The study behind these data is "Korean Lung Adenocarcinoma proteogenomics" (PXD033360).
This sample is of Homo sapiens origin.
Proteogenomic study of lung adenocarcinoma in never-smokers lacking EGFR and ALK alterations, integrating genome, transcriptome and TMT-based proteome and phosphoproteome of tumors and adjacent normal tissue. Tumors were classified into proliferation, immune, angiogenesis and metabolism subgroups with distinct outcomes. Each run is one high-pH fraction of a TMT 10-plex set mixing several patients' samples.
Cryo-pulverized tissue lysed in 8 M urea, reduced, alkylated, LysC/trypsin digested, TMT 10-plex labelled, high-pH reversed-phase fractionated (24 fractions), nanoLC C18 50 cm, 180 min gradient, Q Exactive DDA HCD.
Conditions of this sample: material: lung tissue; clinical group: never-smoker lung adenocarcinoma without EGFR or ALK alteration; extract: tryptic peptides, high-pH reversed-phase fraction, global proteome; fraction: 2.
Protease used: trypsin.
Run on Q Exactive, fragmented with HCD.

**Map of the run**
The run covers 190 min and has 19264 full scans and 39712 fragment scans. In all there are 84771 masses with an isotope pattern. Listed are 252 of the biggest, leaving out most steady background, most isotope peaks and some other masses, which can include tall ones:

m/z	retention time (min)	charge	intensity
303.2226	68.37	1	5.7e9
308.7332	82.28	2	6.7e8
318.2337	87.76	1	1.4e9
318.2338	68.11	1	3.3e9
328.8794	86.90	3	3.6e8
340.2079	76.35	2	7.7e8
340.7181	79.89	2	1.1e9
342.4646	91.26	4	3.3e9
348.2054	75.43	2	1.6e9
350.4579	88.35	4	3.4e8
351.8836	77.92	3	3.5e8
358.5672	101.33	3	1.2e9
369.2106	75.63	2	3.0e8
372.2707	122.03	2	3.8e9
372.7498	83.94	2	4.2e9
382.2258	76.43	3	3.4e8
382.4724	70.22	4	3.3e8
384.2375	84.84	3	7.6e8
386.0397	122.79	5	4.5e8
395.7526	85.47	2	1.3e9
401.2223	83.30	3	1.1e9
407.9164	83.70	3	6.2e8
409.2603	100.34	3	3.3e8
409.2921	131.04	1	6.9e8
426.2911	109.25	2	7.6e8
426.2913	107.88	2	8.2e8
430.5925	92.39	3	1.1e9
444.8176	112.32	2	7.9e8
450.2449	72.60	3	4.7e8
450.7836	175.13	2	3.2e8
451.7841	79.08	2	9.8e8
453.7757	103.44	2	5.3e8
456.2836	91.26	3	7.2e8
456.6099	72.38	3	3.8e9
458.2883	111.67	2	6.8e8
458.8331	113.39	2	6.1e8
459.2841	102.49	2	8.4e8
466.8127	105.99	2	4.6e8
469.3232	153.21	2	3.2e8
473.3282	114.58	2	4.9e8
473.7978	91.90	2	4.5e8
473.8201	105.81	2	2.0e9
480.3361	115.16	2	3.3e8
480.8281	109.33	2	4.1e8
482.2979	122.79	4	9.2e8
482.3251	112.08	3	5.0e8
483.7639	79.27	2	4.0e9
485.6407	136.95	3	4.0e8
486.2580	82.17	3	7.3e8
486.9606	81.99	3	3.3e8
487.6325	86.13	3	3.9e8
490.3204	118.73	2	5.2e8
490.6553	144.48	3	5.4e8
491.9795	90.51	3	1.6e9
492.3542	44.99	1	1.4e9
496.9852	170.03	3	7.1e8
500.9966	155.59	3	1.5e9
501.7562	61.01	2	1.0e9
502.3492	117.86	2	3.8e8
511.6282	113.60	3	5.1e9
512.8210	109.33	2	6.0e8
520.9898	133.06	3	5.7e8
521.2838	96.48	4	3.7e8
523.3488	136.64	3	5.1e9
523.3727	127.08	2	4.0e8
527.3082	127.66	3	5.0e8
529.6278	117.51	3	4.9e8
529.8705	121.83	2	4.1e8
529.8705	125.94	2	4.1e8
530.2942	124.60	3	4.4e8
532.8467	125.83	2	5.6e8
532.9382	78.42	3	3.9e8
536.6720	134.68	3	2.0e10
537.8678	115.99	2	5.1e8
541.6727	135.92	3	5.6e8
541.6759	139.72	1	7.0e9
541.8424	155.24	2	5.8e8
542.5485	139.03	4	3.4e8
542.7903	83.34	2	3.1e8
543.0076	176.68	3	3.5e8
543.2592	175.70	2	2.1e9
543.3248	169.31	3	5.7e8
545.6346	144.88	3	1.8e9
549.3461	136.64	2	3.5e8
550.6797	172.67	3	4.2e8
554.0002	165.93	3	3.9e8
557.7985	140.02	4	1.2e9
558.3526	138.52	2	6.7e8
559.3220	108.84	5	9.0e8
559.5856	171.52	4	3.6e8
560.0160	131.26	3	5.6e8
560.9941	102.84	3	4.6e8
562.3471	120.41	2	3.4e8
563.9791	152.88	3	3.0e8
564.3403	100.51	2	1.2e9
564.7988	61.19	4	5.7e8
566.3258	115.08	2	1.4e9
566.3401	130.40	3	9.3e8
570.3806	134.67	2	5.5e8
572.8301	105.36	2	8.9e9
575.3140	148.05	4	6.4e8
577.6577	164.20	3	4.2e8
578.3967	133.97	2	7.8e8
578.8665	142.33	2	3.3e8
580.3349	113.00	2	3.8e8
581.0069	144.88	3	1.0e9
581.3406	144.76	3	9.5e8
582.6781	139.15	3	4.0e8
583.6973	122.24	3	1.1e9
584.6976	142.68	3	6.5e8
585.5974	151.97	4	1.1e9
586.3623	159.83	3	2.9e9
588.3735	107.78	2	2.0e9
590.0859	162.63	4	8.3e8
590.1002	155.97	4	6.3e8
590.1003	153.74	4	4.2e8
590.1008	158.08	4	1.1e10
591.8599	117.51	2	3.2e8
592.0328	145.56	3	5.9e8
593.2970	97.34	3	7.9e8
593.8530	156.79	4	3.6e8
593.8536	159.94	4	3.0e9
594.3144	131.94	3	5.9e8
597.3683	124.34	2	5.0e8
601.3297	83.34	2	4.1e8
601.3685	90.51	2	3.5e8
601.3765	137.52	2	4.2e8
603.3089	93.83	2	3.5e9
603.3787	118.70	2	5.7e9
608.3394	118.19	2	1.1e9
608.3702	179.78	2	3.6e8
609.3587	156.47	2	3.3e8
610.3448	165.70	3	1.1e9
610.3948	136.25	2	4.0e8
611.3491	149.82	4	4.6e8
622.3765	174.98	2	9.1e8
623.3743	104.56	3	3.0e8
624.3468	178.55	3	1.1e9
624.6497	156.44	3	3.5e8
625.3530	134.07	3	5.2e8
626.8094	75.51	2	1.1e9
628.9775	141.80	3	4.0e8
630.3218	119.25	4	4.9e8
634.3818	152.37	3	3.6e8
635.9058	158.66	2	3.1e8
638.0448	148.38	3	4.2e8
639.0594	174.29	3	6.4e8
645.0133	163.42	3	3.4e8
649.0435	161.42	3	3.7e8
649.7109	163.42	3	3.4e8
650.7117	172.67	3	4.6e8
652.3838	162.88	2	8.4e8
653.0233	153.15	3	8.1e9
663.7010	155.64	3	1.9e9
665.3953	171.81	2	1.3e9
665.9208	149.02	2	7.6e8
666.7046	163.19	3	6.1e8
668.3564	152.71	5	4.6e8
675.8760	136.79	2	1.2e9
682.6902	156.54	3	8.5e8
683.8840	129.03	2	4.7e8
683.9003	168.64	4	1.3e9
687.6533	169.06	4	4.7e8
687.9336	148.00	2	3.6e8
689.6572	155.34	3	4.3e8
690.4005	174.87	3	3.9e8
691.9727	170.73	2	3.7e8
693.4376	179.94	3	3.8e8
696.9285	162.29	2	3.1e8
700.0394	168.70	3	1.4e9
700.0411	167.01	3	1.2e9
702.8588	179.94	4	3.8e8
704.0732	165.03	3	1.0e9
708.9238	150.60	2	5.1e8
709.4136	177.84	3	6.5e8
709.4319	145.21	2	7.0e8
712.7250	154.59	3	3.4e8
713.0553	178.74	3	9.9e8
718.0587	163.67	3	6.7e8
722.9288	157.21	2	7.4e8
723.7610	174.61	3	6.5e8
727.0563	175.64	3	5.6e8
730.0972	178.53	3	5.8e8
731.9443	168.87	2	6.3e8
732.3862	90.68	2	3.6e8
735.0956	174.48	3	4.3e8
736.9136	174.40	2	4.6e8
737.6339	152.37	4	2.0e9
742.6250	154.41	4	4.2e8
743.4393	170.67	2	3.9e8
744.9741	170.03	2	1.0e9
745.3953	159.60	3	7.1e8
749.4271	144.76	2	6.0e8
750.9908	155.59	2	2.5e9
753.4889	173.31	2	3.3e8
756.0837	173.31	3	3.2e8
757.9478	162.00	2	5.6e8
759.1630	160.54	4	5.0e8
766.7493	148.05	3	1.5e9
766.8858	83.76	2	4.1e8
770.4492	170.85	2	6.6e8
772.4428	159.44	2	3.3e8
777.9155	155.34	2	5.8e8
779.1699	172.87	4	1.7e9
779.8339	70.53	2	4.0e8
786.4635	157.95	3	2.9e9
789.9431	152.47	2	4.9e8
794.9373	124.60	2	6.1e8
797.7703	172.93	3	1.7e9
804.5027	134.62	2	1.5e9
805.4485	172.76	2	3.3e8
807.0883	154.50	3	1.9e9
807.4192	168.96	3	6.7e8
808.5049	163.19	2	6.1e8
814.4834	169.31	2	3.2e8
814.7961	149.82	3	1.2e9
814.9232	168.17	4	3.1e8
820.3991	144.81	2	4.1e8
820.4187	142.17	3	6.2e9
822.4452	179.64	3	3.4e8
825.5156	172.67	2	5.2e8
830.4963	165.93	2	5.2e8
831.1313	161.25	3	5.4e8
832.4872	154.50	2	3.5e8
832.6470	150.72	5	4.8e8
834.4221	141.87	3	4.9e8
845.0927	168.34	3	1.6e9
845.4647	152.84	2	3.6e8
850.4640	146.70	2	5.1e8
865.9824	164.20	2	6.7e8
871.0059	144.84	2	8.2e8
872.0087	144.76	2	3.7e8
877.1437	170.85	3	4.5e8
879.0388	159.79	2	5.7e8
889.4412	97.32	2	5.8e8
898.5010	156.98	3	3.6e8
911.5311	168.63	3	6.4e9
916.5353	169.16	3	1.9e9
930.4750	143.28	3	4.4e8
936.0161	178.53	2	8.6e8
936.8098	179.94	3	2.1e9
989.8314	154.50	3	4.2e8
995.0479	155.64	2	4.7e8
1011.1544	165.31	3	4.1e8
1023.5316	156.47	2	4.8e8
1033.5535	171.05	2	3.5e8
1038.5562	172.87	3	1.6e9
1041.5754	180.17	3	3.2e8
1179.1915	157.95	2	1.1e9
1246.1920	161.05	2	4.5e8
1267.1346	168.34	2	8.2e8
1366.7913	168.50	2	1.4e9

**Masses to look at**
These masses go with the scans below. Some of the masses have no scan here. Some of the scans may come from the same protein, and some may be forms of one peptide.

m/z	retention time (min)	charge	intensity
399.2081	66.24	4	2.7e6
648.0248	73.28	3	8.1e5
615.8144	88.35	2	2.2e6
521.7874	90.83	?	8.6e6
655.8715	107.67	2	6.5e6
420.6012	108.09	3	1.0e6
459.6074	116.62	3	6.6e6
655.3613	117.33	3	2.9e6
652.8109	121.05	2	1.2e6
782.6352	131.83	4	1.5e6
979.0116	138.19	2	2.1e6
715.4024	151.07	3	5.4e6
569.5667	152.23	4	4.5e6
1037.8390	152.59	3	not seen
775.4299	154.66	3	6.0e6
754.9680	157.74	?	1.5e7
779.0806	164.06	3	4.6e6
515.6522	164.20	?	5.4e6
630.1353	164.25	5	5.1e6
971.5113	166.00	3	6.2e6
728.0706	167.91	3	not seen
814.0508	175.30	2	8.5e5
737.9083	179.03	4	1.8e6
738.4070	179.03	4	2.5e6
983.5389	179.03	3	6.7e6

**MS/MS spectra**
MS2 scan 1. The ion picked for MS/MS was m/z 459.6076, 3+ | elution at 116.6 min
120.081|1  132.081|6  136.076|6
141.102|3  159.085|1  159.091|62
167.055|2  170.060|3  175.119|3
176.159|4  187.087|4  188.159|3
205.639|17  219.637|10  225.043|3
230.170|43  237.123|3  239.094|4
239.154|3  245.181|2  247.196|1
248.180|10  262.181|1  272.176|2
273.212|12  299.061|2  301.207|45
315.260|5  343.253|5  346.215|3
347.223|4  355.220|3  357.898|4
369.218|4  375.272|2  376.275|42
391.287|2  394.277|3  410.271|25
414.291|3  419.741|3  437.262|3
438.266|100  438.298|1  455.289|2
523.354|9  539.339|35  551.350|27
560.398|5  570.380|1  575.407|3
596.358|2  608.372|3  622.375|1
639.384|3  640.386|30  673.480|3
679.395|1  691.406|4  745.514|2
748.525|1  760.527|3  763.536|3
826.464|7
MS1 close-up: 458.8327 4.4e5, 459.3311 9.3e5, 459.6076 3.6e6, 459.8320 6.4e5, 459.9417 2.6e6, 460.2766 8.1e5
Fragment annotation: 376.275 [y1 +K[TMT6plex]], 539.339 [y2 +Y], 640.386 [y3 +T], 826.464 [y4 +W], 301.207 [b1 +[TMT6plex]-A], 438.266 [b2 +H], 219.637 [b2++], 551.350 [b3 +L], 369.218 [b4++ +W], 419.741 [b5++ +T], 622.375 [y3-H2O], 273.212 [a1], 410.271 [a2], 523.354 [a3], 136.076 [imm. Y], 159.091 [imm. W], 230.170 [intact tag]
Proposed sequence: [TMT6plex]-AHLWTYK[TMT6plex] (near certain, 99%)

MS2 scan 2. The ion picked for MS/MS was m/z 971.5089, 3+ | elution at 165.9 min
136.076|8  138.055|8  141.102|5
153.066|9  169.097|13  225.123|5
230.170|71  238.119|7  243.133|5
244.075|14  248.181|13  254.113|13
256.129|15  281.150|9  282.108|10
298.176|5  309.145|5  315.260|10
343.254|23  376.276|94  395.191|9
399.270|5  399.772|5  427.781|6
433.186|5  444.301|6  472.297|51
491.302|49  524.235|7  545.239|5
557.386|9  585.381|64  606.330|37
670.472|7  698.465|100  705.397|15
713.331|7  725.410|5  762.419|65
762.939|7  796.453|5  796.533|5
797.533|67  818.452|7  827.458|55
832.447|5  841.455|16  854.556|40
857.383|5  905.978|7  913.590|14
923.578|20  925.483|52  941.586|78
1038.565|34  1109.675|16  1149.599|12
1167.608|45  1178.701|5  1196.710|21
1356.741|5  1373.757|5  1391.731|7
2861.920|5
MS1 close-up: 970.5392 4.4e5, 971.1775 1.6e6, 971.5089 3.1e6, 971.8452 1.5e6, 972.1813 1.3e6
Fragment annotation: 376.276 [y1 +K[TMT6plex]], 491.302 [y2 +D], 606.330 [y3 +D], 705.397 [y4 +V], 762.419 [y5 +G], 925.483 [y6 +Y], 1038.565 [y7 +L], 1167.608 [y8 +E], 343.254 [b1 +[TMT6plex]-L], 472.297 [b2 +E], 585.381 [b3 +L], 698.465 [b4 +L], 797.533 [b5 +V], 854.556 [b6 +G], 941.586 [b7 +S], 1109.675 [b9 +PA], 1196.710 [b10 +S], 1356.741 [b11 +C[Carbamidomethyl]], 1149.599 [y8-H2O], 1391.731 [y10-H2O], 923.578 [b7-H2O], 1178.701 [b10-H2O], 315.260 [a1], 444.301 [a2], 557.386 [a3], 670.472 [a4], 913.590 [a7], 141.102 [int(PA-CO)], 169.097 [int(PA)], 225.123 [int(EL-H2O)], 238.119 [int(SPA-H2O)], 243.133 [int(EL)], 256.129 [int(SPA)], 136.076 [imm. Y], 230.170 [intact tag]
Proposed sequence: [TMT6plex]-LELLVGSPASC[Carbamidomethyl]M[Oxidation]ELELYGVDDK[TMT6plex] (near certain, 99%)

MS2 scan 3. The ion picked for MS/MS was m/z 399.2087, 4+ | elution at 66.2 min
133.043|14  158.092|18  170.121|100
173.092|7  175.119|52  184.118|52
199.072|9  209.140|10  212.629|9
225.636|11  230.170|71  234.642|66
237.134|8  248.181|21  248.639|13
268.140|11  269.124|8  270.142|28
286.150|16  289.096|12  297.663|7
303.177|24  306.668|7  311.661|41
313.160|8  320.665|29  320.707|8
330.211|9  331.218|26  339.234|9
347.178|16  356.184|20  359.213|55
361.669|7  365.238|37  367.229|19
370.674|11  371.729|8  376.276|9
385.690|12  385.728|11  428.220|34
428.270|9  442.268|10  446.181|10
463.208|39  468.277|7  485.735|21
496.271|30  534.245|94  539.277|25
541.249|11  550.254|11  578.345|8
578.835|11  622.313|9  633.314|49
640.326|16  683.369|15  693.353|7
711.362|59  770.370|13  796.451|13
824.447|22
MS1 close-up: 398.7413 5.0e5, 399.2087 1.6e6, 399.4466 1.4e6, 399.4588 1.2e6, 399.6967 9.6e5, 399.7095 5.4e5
Fragment annotation: 175.119 [y1 +R], 303.177 [y2 +Q], 463.208 [y3 +C[Carbamidomethyl]], 534.245 [y4 +A], 633.314 [y5 +V], 770.370 [y6 +H], 385.690 [y6++], 367.229 [b1 +[TMT6plex]-H], 184.118 [b1++], 212.629 [b2++ +G], 539.277 [b3 +D], 270.142 [b3++], 640.326 [b4 +T], 320.665 [b4++], 711.362 [b5 +A], 356.184 [b5++], 824.447 [b6 +L], 158.092 [y1-NH3], 286.150 [y2-NH3], 446.181 [y3-NH3], 622.313 [b4-H2O], 311.661 [b4-H2O++], 693.353 [b5-H2O], 347.178 [b5-H2O++], 339.234 [a1], 683.369 [a5], 796.451 [a6], 173.092 [int(TA)], 209.140 [int(HV-CO)], 237.134 [int(HV)], 289.096 [int(C[Carbamidomethyl]Q)], 133.043 [imm. C(cam)], 230.170 [intact tag]
Proposed sequence: [TMT6plex]-HGDTALHVAC[Carbamidomethyl]QR (near certain, 99%)

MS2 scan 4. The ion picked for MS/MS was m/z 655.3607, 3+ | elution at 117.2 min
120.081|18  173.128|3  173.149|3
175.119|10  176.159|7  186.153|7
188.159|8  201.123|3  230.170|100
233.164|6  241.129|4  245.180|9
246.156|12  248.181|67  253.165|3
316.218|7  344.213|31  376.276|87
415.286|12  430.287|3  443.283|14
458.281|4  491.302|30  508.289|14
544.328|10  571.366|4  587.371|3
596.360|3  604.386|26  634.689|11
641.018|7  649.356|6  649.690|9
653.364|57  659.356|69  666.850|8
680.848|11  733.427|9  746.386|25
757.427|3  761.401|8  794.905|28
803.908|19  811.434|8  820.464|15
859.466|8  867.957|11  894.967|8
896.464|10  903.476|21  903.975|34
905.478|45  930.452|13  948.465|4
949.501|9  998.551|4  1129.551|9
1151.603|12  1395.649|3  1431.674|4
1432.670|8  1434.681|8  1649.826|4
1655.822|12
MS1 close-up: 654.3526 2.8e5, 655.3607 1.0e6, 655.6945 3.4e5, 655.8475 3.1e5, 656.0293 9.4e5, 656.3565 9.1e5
Fragment annotation: 376.276 [y1 +K[TMT6plex]], 491.302 [y2 +D], 246.156 [y2++], 604.386 [y3 +I], 733.427 [y4 +E], 820.464 [y5 +S], 949.501 [y6 +E], 653.364 [y9++ +SLR], 761.401 [y11++ +TD], 344.213 [b1 +[TMT6plex]-N], 443.283 [b2 +V], 544.328 [b3 +T], 659.356 [b4 +D], 746.386 [b5 +S], 859.466 [b6 +L], 508.289 [b7++ +R], 680.848 [b10++ +ESE], 794.905 [b12++ +ID], 998.551 [b7-NH3], 316.218 [a1], 415.286 [a2], 649.356 [prec-H2O+++], 649.690 [prec-NH3+++], 173.128 [int(VT-CO)], 201.123 [int(VT)], 230.170 [intact tag]
Proposed sequence: [TMT6plex]-NVTDSLRESEIDK[TMT6plex] (near certain, 99%)

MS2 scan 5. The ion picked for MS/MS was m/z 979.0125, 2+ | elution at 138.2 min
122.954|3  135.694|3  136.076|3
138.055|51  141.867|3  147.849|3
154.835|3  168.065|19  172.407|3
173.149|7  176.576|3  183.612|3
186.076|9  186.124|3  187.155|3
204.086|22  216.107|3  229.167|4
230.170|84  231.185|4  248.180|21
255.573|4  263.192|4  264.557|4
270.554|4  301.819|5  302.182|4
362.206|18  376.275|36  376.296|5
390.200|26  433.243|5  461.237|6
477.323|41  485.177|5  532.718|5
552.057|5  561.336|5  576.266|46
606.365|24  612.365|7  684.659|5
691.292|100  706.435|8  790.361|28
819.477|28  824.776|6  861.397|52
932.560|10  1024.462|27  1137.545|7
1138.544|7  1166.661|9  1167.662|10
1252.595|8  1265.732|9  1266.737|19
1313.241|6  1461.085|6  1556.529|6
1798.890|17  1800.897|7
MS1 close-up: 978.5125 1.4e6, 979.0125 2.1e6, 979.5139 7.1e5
Fragment annotation: 376.275 [y1 +K[TMT6plex]], 477.323 [y2 +T], 606.365 [y3 +E], 819.477 [y5 +NV], 932.560 [y6 +I], 1166.661 [y8 +AY], 1265.732 [y9 +V], 390.200 [b1 +[TMT6plex]-C[Carbamidomethyl]], 461.237 [b2 +A], 576.266 [b3 +D], 691.292 [b4 +D], 790.361 [b5 +V], 861.397 [b6 +A], 1024.462 [b7 +Y], 1137.545 [b8 +I], 362.206 [a1], 433.243 [a2], 136.076 [imm. Y], 230.170 [intact tag], 1138.544 [b8 isotope], 1167.662 [y8 isotope], 1266.737 [y9 isotope]
Proposed sequence: [TMT6plex]-C[Carbamidomethyl]ADDVAYINVETK[TMT6plex] isolated at M+1 (near certain, 99%)

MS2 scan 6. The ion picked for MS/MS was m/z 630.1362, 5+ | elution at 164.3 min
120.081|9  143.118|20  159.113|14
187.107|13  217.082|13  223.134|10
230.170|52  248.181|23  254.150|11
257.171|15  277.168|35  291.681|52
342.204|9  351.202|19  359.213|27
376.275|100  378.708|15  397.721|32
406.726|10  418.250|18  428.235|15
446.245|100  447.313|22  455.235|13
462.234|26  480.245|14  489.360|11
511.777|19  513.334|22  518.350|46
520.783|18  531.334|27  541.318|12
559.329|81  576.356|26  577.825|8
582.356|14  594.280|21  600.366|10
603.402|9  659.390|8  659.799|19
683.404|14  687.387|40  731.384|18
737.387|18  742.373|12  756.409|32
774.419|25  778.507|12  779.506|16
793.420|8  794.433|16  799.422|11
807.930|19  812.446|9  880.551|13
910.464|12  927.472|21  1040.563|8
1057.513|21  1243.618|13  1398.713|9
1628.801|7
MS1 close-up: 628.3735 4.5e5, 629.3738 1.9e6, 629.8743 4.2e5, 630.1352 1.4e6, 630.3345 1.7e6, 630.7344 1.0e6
Fragment annotation: 376.275 [y1 +K[TMT6plex]], 513.334 [y2 +H], 257.171 [y2++], 600.366 [y3 +S], 359.213 [b1 +[TMT6plex]-E], 446.245 [b2 +S], 559.329 [b3 +L], 687.387 [b4 +Q], 774.419 [b5 +S], 807.930 [b12++], 582.356 [y3-H2O], 291.681 [y3-H2O++], 683.404 [y4-CH4SO], 812.446 [y5-CH4SO], 927.472 [y6-CH4SO], 1040.563 [y7-CH4SO], 428.235 [b2-H2O], 541.318 [b3-H2O], 756.409 [b5-H2O], 799.422 [b12-NH3++], 418.250 [a2], 531.334 [a3], 659.390 [a4], 159.113 [int(SV-CO)], 187.107 [int(SV)], 217.082 [int(SE)], 342.204 [int(ILD)], 230.170 [intact tag]
Proposed sequence: [TMT6plex]-ESLQSVDVLREEVSEILDEM[Oxidation]SHK[TMT6plex] (very likely, 90%)

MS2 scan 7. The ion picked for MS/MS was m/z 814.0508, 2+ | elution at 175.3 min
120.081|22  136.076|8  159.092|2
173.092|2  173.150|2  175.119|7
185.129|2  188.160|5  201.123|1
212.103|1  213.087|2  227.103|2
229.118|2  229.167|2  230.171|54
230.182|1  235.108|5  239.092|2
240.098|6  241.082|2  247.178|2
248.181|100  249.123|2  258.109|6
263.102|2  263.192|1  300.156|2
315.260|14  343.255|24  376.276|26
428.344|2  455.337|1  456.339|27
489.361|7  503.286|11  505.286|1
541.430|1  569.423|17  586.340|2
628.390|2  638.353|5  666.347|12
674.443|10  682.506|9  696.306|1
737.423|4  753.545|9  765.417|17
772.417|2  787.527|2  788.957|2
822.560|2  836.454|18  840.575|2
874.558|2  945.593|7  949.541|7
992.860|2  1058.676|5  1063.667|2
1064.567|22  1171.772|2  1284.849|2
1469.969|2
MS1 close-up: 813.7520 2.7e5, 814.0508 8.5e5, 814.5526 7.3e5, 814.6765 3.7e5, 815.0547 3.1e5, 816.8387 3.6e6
Fragment annotation: 376.276 [y1 +K[TMT6plex]], 489.361 [y2 +L], 674.443 [y4 +GQ], 787.527 [y5 +I], 874.558 [y6 +S], 945.593 [y7 +A], 1058.676 [y8 +I], 1171.772 [y9 +I], 1284.849 [y10 +L], 343.255 [b1 +[TMT6plex]-L], 456.339 [b2 +L], 569.423 [b3 +I], 682.506 [b4 +I], 753.545 [b5 +A], 840.575 [b6 +S], 822.560 [b6-H2O], 315.260 [a1], 428.344 [a2], 541.430 [a3], 230.171 [intact tag]
Proposed sequence: [TMT6plex]-LLIIASIGQLK[TMT6plex] (near certain, 99%)

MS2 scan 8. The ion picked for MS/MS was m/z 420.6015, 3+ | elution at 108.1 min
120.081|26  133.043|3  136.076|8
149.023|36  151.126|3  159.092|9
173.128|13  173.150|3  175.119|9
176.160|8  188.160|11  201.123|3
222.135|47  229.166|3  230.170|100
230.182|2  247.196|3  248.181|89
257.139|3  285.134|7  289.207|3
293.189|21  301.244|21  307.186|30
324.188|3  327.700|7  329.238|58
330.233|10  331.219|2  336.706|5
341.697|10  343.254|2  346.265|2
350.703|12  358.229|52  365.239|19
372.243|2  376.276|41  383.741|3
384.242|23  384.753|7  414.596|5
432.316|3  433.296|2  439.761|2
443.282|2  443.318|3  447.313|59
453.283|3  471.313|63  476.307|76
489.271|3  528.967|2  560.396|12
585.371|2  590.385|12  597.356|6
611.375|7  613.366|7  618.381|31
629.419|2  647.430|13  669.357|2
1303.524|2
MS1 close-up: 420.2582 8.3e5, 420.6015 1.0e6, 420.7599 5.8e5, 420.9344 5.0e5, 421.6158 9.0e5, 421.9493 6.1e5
Fragment annotation: 376.276 [y1 +K[TMT6plex]], 447.313 [y2 +A], 560.396 [y3 +L], 647.430 [y4 +S], 329.238 [b1 +[TMT6plex]-V], 476.307 [b2 +F], 613.366 [b3 +H], 307.186 [b3++], 350.703 [b4++ +S], 629.419 [y4-H2O], 383.741 [y5-H2O++], 341.697 [b4-H2O++], 301.244 [a1], 585.371 [a3], 414.596 [prec-H2O+++], 120.081 [imm. F], 230.170 [intact tag]
Proposed sequence: [TMT6plex]-VFHSLAK[TMT6plex] (near certain, 99%)

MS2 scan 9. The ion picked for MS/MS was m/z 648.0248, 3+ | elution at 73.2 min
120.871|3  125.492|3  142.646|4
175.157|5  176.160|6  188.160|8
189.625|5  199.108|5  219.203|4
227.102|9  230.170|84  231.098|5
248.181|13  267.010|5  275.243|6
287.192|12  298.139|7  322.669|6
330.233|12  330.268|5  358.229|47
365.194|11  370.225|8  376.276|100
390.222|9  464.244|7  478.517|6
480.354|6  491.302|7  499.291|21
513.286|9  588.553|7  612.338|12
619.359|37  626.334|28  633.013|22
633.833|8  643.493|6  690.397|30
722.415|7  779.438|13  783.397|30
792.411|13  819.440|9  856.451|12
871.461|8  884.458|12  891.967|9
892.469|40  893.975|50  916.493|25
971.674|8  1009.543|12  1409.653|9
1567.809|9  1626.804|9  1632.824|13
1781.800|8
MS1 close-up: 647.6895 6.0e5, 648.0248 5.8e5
Fragment annotation: 376.276 [y1 +K[TMT6plex]], 491.302 [y2 +D], 619.359 [y4 +GA], 690.397 [y5 +A], 819.440 [y6 +E], 916.493 [y7 +P], 792.411 [y13++], 287.192 [b1 +[TMT6plex]-G], 358.229 [b2 +A], 370.225 [b5++ +PQR], 513.286 [b8++ +GQT], 626.334 [b10++ +PE], 783.397 [b14++], 722.415 [b5-NH3], 779.438 [b6-NH3], 390.222 [b6-NH3++], 330.233 [a2], 199.108 [int(TP)], 227.102 [int(PE)], 298.139 [int(PEA)], 230.170 [intact tag]
Proposed sequence: [TMT6plex]-GAPQRGQTPEAGADK[TMT6plex] isolated at M+1 (near certain, 99%)

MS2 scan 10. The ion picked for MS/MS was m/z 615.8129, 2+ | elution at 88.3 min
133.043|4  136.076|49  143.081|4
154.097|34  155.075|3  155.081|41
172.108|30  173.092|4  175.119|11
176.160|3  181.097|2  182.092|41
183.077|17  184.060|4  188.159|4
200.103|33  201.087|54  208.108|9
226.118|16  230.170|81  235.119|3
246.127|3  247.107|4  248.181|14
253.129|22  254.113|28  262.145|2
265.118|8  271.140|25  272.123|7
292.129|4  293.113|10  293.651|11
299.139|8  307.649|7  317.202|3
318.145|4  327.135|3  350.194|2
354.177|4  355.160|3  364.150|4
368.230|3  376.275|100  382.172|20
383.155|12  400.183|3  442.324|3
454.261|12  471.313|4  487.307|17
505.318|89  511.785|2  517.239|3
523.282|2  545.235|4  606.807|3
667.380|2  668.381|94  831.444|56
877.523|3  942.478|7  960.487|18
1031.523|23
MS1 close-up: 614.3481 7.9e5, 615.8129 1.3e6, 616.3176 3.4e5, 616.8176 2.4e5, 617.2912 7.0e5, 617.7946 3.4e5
Fragment annotation: 376.275 [y1 +K[TMT6plex]], 505.318 [y2 +E], 668.381 [y3 +Y], 831.444 [y4 +Y], 960.487 [y5 +E], 1031.523 [y6 +A], 200.103 [b2 +QA], 271.140 [b3 +A], 400.183 [b4 +E], 487.307 [y2-H2O], 942.478 [y5-H2O], 182.092 [b2-H2O], 183.077 [b2-NH3], 253.129 [b3-H2O], 254.113 [b3-NH3], 382.172 [b4-H2O], 383.155 [b4-NH3], 545.235 [b5-H2O], 172.108 [a2], 606.807 [prec-H2O++], 143.081 [int(AA)], 173.092 [int(AE-CO)], 201.087 [int(AE)], 265.118 [int(EY-CO)], 272.123 [int(AAE)], 293.113 [int(EY)], 299.139 [int(YY-CO)], 327.135 [int(YY)], 364.150 [int(AEY)], 136.076 [imm. Y], 230.170 [intact tag]
Proposed sequence: QAAEYYEK[TMT6plex] (near certain, 99%)

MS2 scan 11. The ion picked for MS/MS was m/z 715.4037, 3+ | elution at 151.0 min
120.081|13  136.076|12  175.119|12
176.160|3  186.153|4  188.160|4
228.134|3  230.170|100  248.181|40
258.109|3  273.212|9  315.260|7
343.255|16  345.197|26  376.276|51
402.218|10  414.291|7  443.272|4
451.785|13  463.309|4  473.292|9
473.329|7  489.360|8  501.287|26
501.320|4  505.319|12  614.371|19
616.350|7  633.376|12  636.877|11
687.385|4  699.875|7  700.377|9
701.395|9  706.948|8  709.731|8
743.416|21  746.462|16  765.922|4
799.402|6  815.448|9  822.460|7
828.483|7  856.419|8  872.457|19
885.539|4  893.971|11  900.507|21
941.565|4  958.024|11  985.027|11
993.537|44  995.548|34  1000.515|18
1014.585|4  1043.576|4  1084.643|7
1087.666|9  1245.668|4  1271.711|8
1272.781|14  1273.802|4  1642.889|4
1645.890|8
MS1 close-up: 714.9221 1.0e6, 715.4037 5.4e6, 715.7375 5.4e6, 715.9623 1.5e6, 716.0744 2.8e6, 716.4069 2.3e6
Fragment annotation: 376.276 [y1 +K[TMT6plex]], 505.319 [y2 +E], 633.376 [y3 +Q], 746.462 [y4 +L], 451.785 [y5++ +R], 636.877 [y8++ +QIE], 701.395 [y9++ +E], 765.922 [y10++ +E], 822.460 [y11++ +L], 900.507 [y13++ +GV], 345.197 [b1 +[TMT6plex]-D], 402.218 [b2 +G], 501.287 [b3 +V], 614.371 [b4 +L], 743.416 [b5 +E], 872.457 [b6 +E], 1000.515 [b7 +Q], 699.875 [b10++ +IER], 616.350 [y3-NH3], 885.539 [y5-NH3], 443.272 [y5-NH3++], 1014.585 [y6-NH3], 473.292 [a3], 709.731 [prec-NH3+++], 258.109 [int(EQ)], 230.170 [intact tag], 700.377 [b10++ isotope]
Proposed sequence: [TMT6plex]-DGVLEEQIERLQEK[TMT6plex] (near certain, 99%)

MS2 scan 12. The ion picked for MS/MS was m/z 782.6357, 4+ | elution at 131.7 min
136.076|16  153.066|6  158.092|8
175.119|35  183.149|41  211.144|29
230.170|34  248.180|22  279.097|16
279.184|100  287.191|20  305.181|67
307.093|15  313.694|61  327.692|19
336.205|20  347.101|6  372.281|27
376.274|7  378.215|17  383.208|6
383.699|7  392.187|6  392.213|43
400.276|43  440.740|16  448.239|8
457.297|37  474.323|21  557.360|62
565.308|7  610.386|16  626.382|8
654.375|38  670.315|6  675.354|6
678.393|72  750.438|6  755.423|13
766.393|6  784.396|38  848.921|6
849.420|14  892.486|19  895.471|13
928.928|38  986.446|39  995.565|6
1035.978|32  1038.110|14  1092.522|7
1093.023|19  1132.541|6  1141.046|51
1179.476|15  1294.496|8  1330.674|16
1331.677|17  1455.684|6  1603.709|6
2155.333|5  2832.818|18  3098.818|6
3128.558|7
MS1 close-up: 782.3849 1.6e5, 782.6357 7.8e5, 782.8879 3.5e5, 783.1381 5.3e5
Fragment annotation: 175.119 [y1 +R], 565.308 [y4 +YQV], 678.393 [y5 +L], 892.486 [y7 +VD], 784.396 [y13++], 848.921 [y14++ +E], 928.928 [y15++ +C[Carbamidomethyl]], 986.446 [y16++ +D], 1035.978 [y17++ +V], 1092.522 [y18++ +L], 1141.046 [y19++ +P], 287.191 [b1 +[TMT6plex]-G], 400.276 [b2 +I], 457.297 [b3 +G], 158.092 [y1-NH3], 1330.674 [y11-NH3], 1132.541 [y19-NH3++], 654.375 [b5-CH4SO], 372.281 [a2], 347.101 [int(C[Carbamidomethyl]EG)], 670.315 [int(PRSDVD)], 136.076 [imm. Y], 230.170 [intact tag], 1331.677 [y11-NH3 isotope]
Proposed sequence: [TMT6plex]-GIGM[Oxidation]NEPLVDC[Carbamidomethyl]EGYPRSDVDLYQVR (very likely, 90%)

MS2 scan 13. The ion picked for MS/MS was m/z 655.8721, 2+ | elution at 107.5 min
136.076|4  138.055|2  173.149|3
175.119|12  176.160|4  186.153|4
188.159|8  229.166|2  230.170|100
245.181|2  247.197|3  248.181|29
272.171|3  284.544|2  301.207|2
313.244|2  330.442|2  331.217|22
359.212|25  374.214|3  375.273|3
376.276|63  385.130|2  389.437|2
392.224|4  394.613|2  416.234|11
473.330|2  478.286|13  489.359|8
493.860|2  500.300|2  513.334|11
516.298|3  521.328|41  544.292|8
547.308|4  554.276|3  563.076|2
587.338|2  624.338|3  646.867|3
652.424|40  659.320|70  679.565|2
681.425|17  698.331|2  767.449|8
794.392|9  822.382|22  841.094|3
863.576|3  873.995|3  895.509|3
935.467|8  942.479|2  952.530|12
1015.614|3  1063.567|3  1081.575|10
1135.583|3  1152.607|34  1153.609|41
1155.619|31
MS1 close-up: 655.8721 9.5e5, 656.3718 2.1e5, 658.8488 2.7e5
Fragment annotation: no assignments
Proposed sequence: none found

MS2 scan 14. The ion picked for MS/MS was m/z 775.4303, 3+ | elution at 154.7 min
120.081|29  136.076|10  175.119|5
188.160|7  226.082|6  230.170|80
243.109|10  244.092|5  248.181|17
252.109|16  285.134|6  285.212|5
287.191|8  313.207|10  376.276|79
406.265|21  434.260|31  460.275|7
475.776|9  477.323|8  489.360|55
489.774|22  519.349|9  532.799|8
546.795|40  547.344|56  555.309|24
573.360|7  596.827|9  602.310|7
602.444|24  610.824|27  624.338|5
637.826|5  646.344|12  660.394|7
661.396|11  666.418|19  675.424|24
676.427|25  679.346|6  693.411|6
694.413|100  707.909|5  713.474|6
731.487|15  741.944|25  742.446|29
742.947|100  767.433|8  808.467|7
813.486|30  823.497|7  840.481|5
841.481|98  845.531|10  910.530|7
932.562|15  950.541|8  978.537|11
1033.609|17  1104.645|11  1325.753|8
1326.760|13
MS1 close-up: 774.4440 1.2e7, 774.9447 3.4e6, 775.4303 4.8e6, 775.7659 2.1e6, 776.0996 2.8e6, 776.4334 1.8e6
Fragment annotation: 376.276 [y1 +K[TMT6plex]], 489.360 [y2 +I], 602.444 [y3 +I], 731.487 [y4 +E], 845.531 [y5 +N], 932.562 [y6 +S], 1033.609 [y7 +T], 1104.645 [y8 +A], 287.191 [b1 +[TMT6plex]-G], 434.260 [b2 +F], 547.344 [b3 +L], 694.413 [b4 +F], 841.481 [b5 +F], 978.537 [b6 +H], 489.774 [b6++], 546.795 [b7++ +N], 610.824 [b8++ +Q], 646.344 [b9++ +A], 713.474 [y4-H2O], 602.310 [b8-NH3++], 637.826 [b9-NH3++], 406.265 [a2], 519.349 [a3], 666.418 [a4], 813.486 [a5], 950.541 [a6], 226.082 [int(NE-H2O)], 243.109 [int(NQ)], 244.092 [int(NE)], 252.109 [int(HN)], 285.134 [int(FH)], 120.081 [imm. F], 230.170 [intact tag]
Proposed sequence: [TMT6plex]-GFLFFHNQATSNEIIK[TMT6plex] (near certain, 99%)

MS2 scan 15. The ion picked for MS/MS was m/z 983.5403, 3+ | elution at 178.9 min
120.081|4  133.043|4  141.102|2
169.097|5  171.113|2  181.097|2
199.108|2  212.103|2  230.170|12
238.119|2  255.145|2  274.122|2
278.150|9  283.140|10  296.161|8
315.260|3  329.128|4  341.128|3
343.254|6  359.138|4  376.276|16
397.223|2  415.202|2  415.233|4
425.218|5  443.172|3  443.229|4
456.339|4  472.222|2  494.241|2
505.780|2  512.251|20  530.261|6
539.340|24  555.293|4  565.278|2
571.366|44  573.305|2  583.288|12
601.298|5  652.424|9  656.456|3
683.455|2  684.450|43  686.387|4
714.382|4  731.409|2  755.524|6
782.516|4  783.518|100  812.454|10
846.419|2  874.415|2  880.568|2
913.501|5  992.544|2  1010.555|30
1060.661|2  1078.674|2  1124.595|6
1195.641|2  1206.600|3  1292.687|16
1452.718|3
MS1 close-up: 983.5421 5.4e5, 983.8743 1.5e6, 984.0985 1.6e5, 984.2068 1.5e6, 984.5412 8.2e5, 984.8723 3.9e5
Fragment annotation: 376.276 [y1 +K[TMT6plex]], 539.340 [y2 +Y], 652.424 [y3 +I], 812.454 [y4 +C[Carbamidomethyl]], 913.501 [y5 +T], 1010.555 [y6 +P], 505.780 [y6++], 1124.595 [y7 +N], 1195.641 [y8 +A], 1292.687 [y9 +P], 1452.718 [y10 +C[Carbamidomethyl]], 343.254 [b1 +[TMT6plex]-I], 456.339 [b2 +L], 571.366 [b3 +D], 684.450 [b4 +I], 783.518 [b5 +V], 880.568 [b6 +P], 1078.674 [b8 +PT], 992.544 [y6-H2O], 1060.661 [b8-H2O], 315.260 [a1], 656.456 [a4], 755.524 [a5], 141.102 [int(PA-CO)], 169.097 [int(PA)], 171.113 [int(PT-CO)], 181.097 [int(PT-H2O)], 199.108 [int(PT)], 212.103 [int(NP)], 274.122 [int(LC[Carbamidomethyl])], 278.150 [int(PPT-H2O)], 283.140 [int(PAN)], 296.161 [int(PPT)], 329.128 [int(C[Carbamidomethyl]PA)], 341.128 [int(PTC[Carbamidomethyl]-H2O)], 359.138 [int(PTC[Carbamidomethyl])], 443.172 [int(C[Carbamidomethyl]PAN)], 443.229 [int(PPTF)], 472.222 [int(PTC[Carbamidomethyl]I)], 530.261 [int(PPTFS)], 601.298 [int(PPTFSA)], 120.081 [imm. F], 133.043 [imm. C(cam)], 230.170 [intact tag]
Proposed sequence: [TMT6plex]-ILDIVPPTFSALC[Carbamidomethyl]PANPTC[Carbamidomethyl]IYK[TMT6plex] (near certain, 99%)

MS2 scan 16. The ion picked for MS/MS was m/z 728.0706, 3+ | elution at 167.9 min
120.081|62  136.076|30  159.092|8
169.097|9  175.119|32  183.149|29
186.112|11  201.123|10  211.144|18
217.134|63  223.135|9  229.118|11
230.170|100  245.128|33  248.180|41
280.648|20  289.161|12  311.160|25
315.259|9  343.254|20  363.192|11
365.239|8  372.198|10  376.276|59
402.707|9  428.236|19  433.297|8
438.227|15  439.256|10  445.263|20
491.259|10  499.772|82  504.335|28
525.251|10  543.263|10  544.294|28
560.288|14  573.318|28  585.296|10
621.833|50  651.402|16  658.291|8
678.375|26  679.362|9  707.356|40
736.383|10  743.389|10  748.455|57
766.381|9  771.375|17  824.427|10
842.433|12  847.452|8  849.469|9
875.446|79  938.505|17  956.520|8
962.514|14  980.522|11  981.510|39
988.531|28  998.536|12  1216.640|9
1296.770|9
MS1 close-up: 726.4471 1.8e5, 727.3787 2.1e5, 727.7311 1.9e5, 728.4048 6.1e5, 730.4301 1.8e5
Fragment annotation: 376.276 [y1 +K[TMT6plex]], 504.335 [y2 +Q], 651.402 [y3 +F], 748.455 [y4 +P], 544.294 [b3 +[TMT6plex]-GQE], 707.356 [b4 +Y], 875.446 [b6 +PA], 988.531 [b7 +I], 1216.640 [b9 +VE], 679.362 [a4], 847.452 [a6], 120.081 [imm. F], 136.076 [imm. Y], 230.170 [intact tag]
Proposed sequence: [TMT6plex]-GQEYPAIVEFAPFQK[TMT6plex] (near certain, 99%)

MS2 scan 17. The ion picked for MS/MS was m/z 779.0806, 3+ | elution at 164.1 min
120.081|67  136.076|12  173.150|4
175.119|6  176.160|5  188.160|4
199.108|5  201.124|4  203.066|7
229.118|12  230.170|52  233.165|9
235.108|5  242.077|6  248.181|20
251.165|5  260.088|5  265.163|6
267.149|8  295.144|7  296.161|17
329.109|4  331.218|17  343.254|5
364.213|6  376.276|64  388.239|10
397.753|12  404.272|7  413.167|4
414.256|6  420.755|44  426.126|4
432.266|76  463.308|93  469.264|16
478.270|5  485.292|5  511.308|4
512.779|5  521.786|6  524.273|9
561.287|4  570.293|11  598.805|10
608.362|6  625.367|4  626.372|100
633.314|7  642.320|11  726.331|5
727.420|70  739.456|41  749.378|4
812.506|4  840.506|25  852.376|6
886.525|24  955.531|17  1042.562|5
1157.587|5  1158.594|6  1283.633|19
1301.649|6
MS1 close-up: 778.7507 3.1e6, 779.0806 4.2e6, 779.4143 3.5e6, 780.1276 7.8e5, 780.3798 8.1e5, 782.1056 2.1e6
Fragment annotation: no assignments
Proposed sequence: no peptide assigned

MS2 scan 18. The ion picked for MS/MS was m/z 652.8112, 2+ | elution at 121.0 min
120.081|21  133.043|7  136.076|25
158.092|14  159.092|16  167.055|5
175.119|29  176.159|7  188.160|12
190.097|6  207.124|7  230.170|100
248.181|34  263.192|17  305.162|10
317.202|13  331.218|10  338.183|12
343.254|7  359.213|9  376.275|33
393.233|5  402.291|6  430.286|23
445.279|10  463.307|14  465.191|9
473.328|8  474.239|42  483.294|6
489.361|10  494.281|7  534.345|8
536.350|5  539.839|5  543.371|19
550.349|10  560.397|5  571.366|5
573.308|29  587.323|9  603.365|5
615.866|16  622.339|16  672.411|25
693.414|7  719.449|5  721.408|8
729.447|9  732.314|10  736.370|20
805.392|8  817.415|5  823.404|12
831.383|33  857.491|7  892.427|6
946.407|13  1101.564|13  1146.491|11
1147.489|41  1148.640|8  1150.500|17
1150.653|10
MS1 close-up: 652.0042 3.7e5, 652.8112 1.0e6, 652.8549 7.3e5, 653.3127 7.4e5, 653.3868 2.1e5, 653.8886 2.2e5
Fragment annotation: 175.119 [y1 +R], 732.314 [y5], 831.383 [y6 +V], 946.407 [y7 +D], 359.213 [b1 +[TMT6plex]-E], 474.239 [b2 +D], 573.308 [b3 +V], 736.370 [b4 +Y], 823.404 [b5 +S], 158.092 [y1-NH3], 305.162 [y2-NH3], 465.191 [y3-NH3], 805.392 [b5-H2O], 331.218 [a1], 120.081 [imm. F], 133.043 [imm. C(cam)], 136.076 [imm. Y], 230.170 [intact tag]
Proposed sequence: [TMT6plex]-EDVYSC[Carbamidomethyl]FR (near certain, 99%)

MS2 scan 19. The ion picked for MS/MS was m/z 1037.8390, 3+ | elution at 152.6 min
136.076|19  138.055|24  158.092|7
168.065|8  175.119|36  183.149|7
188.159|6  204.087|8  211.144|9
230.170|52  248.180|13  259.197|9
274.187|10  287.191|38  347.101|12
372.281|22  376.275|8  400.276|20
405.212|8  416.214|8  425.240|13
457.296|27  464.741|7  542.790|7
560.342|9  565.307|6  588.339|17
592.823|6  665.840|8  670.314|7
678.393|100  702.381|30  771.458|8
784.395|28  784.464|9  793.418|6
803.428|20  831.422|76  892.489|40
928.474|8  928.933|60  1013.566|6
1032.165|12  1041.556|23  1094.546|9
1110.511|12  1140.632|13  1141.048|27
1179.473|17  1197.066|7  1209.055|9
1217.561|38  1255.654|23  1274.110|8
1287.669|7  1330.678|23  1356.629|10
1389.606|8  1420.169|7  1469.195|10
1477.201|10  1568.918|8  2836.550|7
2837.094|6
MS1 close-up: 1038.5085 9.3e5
Relative to scan 12, this peptide measures about 16.02 Da lighter. The peaks in common include scan 12's b3, y1, y4, y5, y7, y13++, y15++ and y19++.
Fragment annotation: 175.119 [y1 +R], 274.187 [y2 +V], 565.307 [y4 +YQ], 678.393 [y5 +L], 793.418 [y6 +D], 892.489 [y7 +V], 1094.546 [y9 +SD], 784.395 [y13++], 928.933 [y15++ +C[Carbamidomethyl]E], 1141.048 [y19++], 1356.629 [y23++], 287.191 [b1 +[TMT6plex]-G], 400.276 [b2 +I], 457.296 [b3 +G], 588.339 [b4 +M], 702.381 [b5 +N], 831.422 [b6 +E], 928.474 [b7 +P], 1041.556 [b8 +L], 1140.632 [b9 +V], 1255.654 [b10 +D], 1110.511 [b18++], 1217.561 [b20++ +VD], 1274.110 [b21++ +L], 1469.195 [b24++ +YQV], 158.092 [y1-NH3], 1330.678 [y11-NH3], 665.840 [y11-NH3++], 1197.066 [y20-NH3++], 1209.055 [b20-NH3++], 259.197 [a1], 372.281 [a2], 560.342 [a4], 803.428 [a6], 1013.566 [a8], 1032.165 [prec-NH3+++], 183.149 [int(PL-CO)], 211.144 [int(PL)], 347.101 [int(C[Carbamidomethyl]EG)], 405.212 [int(LYQ)], 425.240 [int(PLVD)], 670.314 [int(PRSDVD)], 136.076 [imm. Y], 230.170 [intact tag]
Proposed sequence: [TMT6plex]-GIGMNEPLVDC[Carbamidomethyl]EGYPRSDVDLYQVR (near certain, 99%)

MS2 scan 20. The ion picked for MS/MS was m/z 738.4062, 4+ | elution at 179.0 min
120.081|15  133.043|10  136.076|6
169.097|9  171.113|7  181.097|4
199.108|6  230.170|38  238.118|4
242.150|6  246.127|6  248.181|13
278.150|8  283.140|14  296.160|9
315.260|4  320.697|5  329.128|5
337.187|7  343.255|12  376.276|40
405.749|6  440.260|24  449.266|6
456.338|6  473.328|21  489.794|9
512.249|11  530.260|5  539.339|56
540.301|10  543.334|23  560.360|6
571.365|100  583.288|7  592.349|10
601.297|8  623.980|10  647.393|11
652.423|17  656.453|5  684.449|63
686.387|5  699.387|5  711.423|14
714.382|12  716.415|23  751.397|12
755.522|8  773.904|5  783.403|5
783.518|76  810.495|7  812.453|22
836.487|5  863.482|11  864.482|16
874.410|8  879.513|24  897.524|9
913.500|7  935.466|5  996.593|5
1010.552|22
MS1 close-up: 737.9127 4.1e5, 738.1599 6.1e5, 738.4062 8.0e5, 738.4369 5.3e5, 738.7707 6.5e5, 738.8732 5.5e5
Fragment annotation: 376.276 [y1 +K[TMT6plex]], 539.339 [y2 +Y], 652.423 [y3 +I], 812.453 [y4 +C[Carbamidomethyl]], 913.500 [y5 +T], 1010.552 [y6 +P], 783.403 [y11++], 343.255 [b1 +[TMT6plex]-I], 456.338 [b2 +L], 571.365 [b3 +D], 684.449 [b4 +I], 783.518 [b5 +V], 315.260 [a1], 656.453 [a4], 755.522 [a5], 169.097 [int(PA)], 171.113 [int(PT-CO)], 181.097 [int(PT-H2O)], 199.108 [int(PT)], 278.150 [int(PPT-H2O)], 283.140 [int(PAN)], 296.160 [int(PPT)], 329.128 [int(C[Carbamidomethyl]PA)], 530.260 [int(PPTFS)], 601.297 [int(PPTFSA)], 120.081 [imm. F], 133.043 [imm. C(cam)], 136.076 [imm. Y], 230.170 [intact tag]
Proposed sequence: [TMT6plex]-ILDIVPPTFSALC[Carbamidomethyl]PANPTC[Carbamidomethyl]IYK[TMT6plex] isolated at M+2 (very likely, 95%)

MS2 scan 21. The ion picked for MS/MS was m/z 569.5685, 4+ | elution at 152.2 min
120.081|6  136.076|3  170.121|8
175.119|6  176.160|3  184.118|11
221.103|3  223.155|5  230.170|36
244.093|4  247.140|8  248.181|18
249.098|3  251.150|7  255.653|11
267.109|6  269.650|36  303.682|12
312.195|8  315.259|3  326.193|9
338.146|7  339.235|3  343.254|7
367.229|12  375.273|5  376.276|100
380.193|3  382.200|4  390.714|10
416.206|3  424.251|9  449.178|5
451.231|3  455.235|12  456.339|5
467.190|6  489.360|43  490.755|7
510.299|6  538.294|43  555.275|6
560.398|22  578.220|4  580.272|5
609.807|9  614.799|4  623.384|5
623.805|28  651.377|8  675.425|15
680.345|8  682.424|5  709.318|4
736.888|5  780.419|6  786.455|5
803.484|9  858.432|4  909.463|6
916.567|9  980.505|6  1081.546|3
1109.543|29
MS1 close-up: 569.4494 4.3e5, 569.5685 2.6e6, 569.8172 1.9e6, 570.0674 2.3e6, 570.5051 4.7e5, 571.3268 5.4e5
Fragment annotation: 376.276 [y1 +K[TMT6plex]], 489.360 [y2 +I], 560.398 [y3 +A], 675.425 [y4 +D], 803.484 [y5 +Q], 916.567 [y6 +L], 367.229 [b1 +[TMT6plex]-H], 184.118 [b1++], 424.251 [b2 +G], 538.294 [b3 +N], 269.650 [b3++], 651.377 [b4 +L], 326.193 [b4++], 780.419 [b5 +E], 390.714 [b5++], 909.463 [b6 +E], 455.235 [b6++], 980.505 [b7 +A], 490.755 [b7++], 1109.543 [b8 +E], 555.275 [b8++], 623.805 [b9++ +H], 416.206 [b9+++], 680.345 [b10++ +L], 736.888 [b11++ +L], 858.432 [b13++ +QD], 786.455 [y5-NH3], 382.200 [b5-NH3++], 614.799 [b9-H2O++], 339.235 [a1], 510.299 [a3], 623.384 [a4], 1081.546 [a8], 223.155 [int(HL-CO)], 244.093 [int(QD)], 249.098 [int(EH-H2O)], 251.150 [int(HL)], 267.109 [int(EH)], 338.146 [int(AEH)], 380.193 [int(EHL)], 451.231 [int(AEHL)], 467.190 [int(EAEH)], 230.170 [intact tag]
Proposed sequence: [TMT6plex]-HGNLEEAEHLLQDAIK[TMT6plex] (near certain, 99%)

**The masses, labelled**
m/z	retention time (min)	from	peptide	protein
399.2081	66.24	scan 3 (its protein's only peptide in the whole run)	[TMT6plex]-HGDTALHVAC[Carbamidomethyl]QR	NFKBIE (rests on one peptide)
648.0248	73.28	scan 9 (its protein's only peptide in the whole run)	[TMT6plex]-GAPQRGQTPEAGADK[TMT6plex] isolated at M+1	SPAG1 (rests on one peptide)
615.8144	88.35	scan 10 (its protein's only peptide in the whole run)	QAAEYYEK[TMT6plex]	IFIT5 (rests on one peptide)
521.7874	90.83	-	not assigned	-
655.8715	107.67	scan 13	not assigned	-
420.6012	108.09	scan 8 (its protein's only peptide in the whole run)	[TMT6plex]-VFHSLAK[TMT6plex]	CETP (rests on one peptide)
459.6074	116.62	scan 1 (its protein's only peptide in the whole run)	[TMT6plex]-AHLWTYK[TMT6plex]	SDR16C5 (rests on one peptide)
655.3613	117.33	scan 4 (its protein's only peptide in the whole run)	[TMT6plex]-NVTDSLRESEIDK[TMT6plex]	OSBPL11 (rests on one peptide)
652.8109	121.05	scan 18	[TMT6plex]-EDVYSC[Carbamidomethyl]FR	GNPAT
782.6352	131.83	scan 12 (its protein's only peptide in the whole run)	[TMT6plex]-GIGM[Oxidation]NEPLVDC[Carbamidomethyl]EGYPRSDVDLYQVR	PSMD9 (rests on one peptide)
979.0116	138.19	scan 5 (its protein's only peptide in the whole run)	[TMT6plex]-C[Carbamidomethyl]ADDVAYINVETK[TMT6plex] isolated at M+1	GSKIP (rests on one peptide)
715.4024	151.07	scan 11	[TMT6plex]-DGVLEEQIERLQEK[TMT6plex]	NCBP1
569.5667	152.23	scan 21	[TMT6plex]-HGNLEEAEHLLQDAIK[TMT6plex]	PRPF39
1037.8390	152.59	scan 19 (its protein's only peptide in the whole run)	[TMT6plex]-GIGMNEPLVDC[Carbamidomethyl]EGYPRSDVDLYQVR	PSMD9 (rests on one peptide)
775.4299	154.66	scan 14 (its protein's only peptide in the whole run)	[TMT6plex]-GFLFFHNQATSNEIIK[TMT6plex]	OLFML1 (rests on one peptide)
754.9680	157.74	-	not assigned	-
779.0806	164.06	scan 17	not assigned	-
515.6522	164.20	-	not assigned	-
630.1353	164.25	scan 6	[TMT6plex]-ESLQSVDVLREEVSEILDEM[Oxidation]SHK[TMT6plex]	GNPAT
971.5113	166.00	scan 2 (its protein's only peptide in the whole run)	[TMT6plex]-LELLVGSPASC[Carbamidomethyl]M[Oxidation]ELELYGVDDK[TMT6plex]	TBCB (rests on one peptide)
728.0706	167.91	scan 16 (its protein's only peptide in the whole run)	[TMT6plex]-GQEYPAIVEFAPFQK[TMT6plex]	UPF3B (rests on one peptide)
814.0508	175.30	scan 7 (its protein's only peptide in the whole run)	[TMT6plex]-LLIIASIGQLK[TMT6plex]	TBCE (rests on one peptide)
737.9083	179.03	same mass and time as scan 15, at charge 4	[TMT6plex]-ILDIVPPTFSALC[Carbamidomethyl]PANPTC[Carbamidomethyl]IYK[TMT6plex]	NCBP1
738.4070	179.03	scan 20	[TMT6plex]-ILDIVPPTFSALC[Carbamidomethyl]PANPTC[Carbamidomethyl]IYK[TMT6plex] isolated at M+2	NCBP1
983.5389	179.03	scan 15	[TMT6plex]-ILDIVPPTFSALC[Carbamidomethyl]PANPTC[Carbamidomethyl]IYK[TMT6plex]	NCBP1

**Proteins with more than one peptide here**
- Scans 6 and 18: 2 peptides of Dihydroxyacetone phosphate acyltransferase (GNPAT, O15228). These scans cover residues 91-113 and 508-515 of its 680 residues.
- Scans 11, 15 and 20: 2 peptides of Nuclear cap-binding protein subunit 1 (NCBP1, Q09161). These scans cover residues 465-486 and 685-698 of its 790 residues.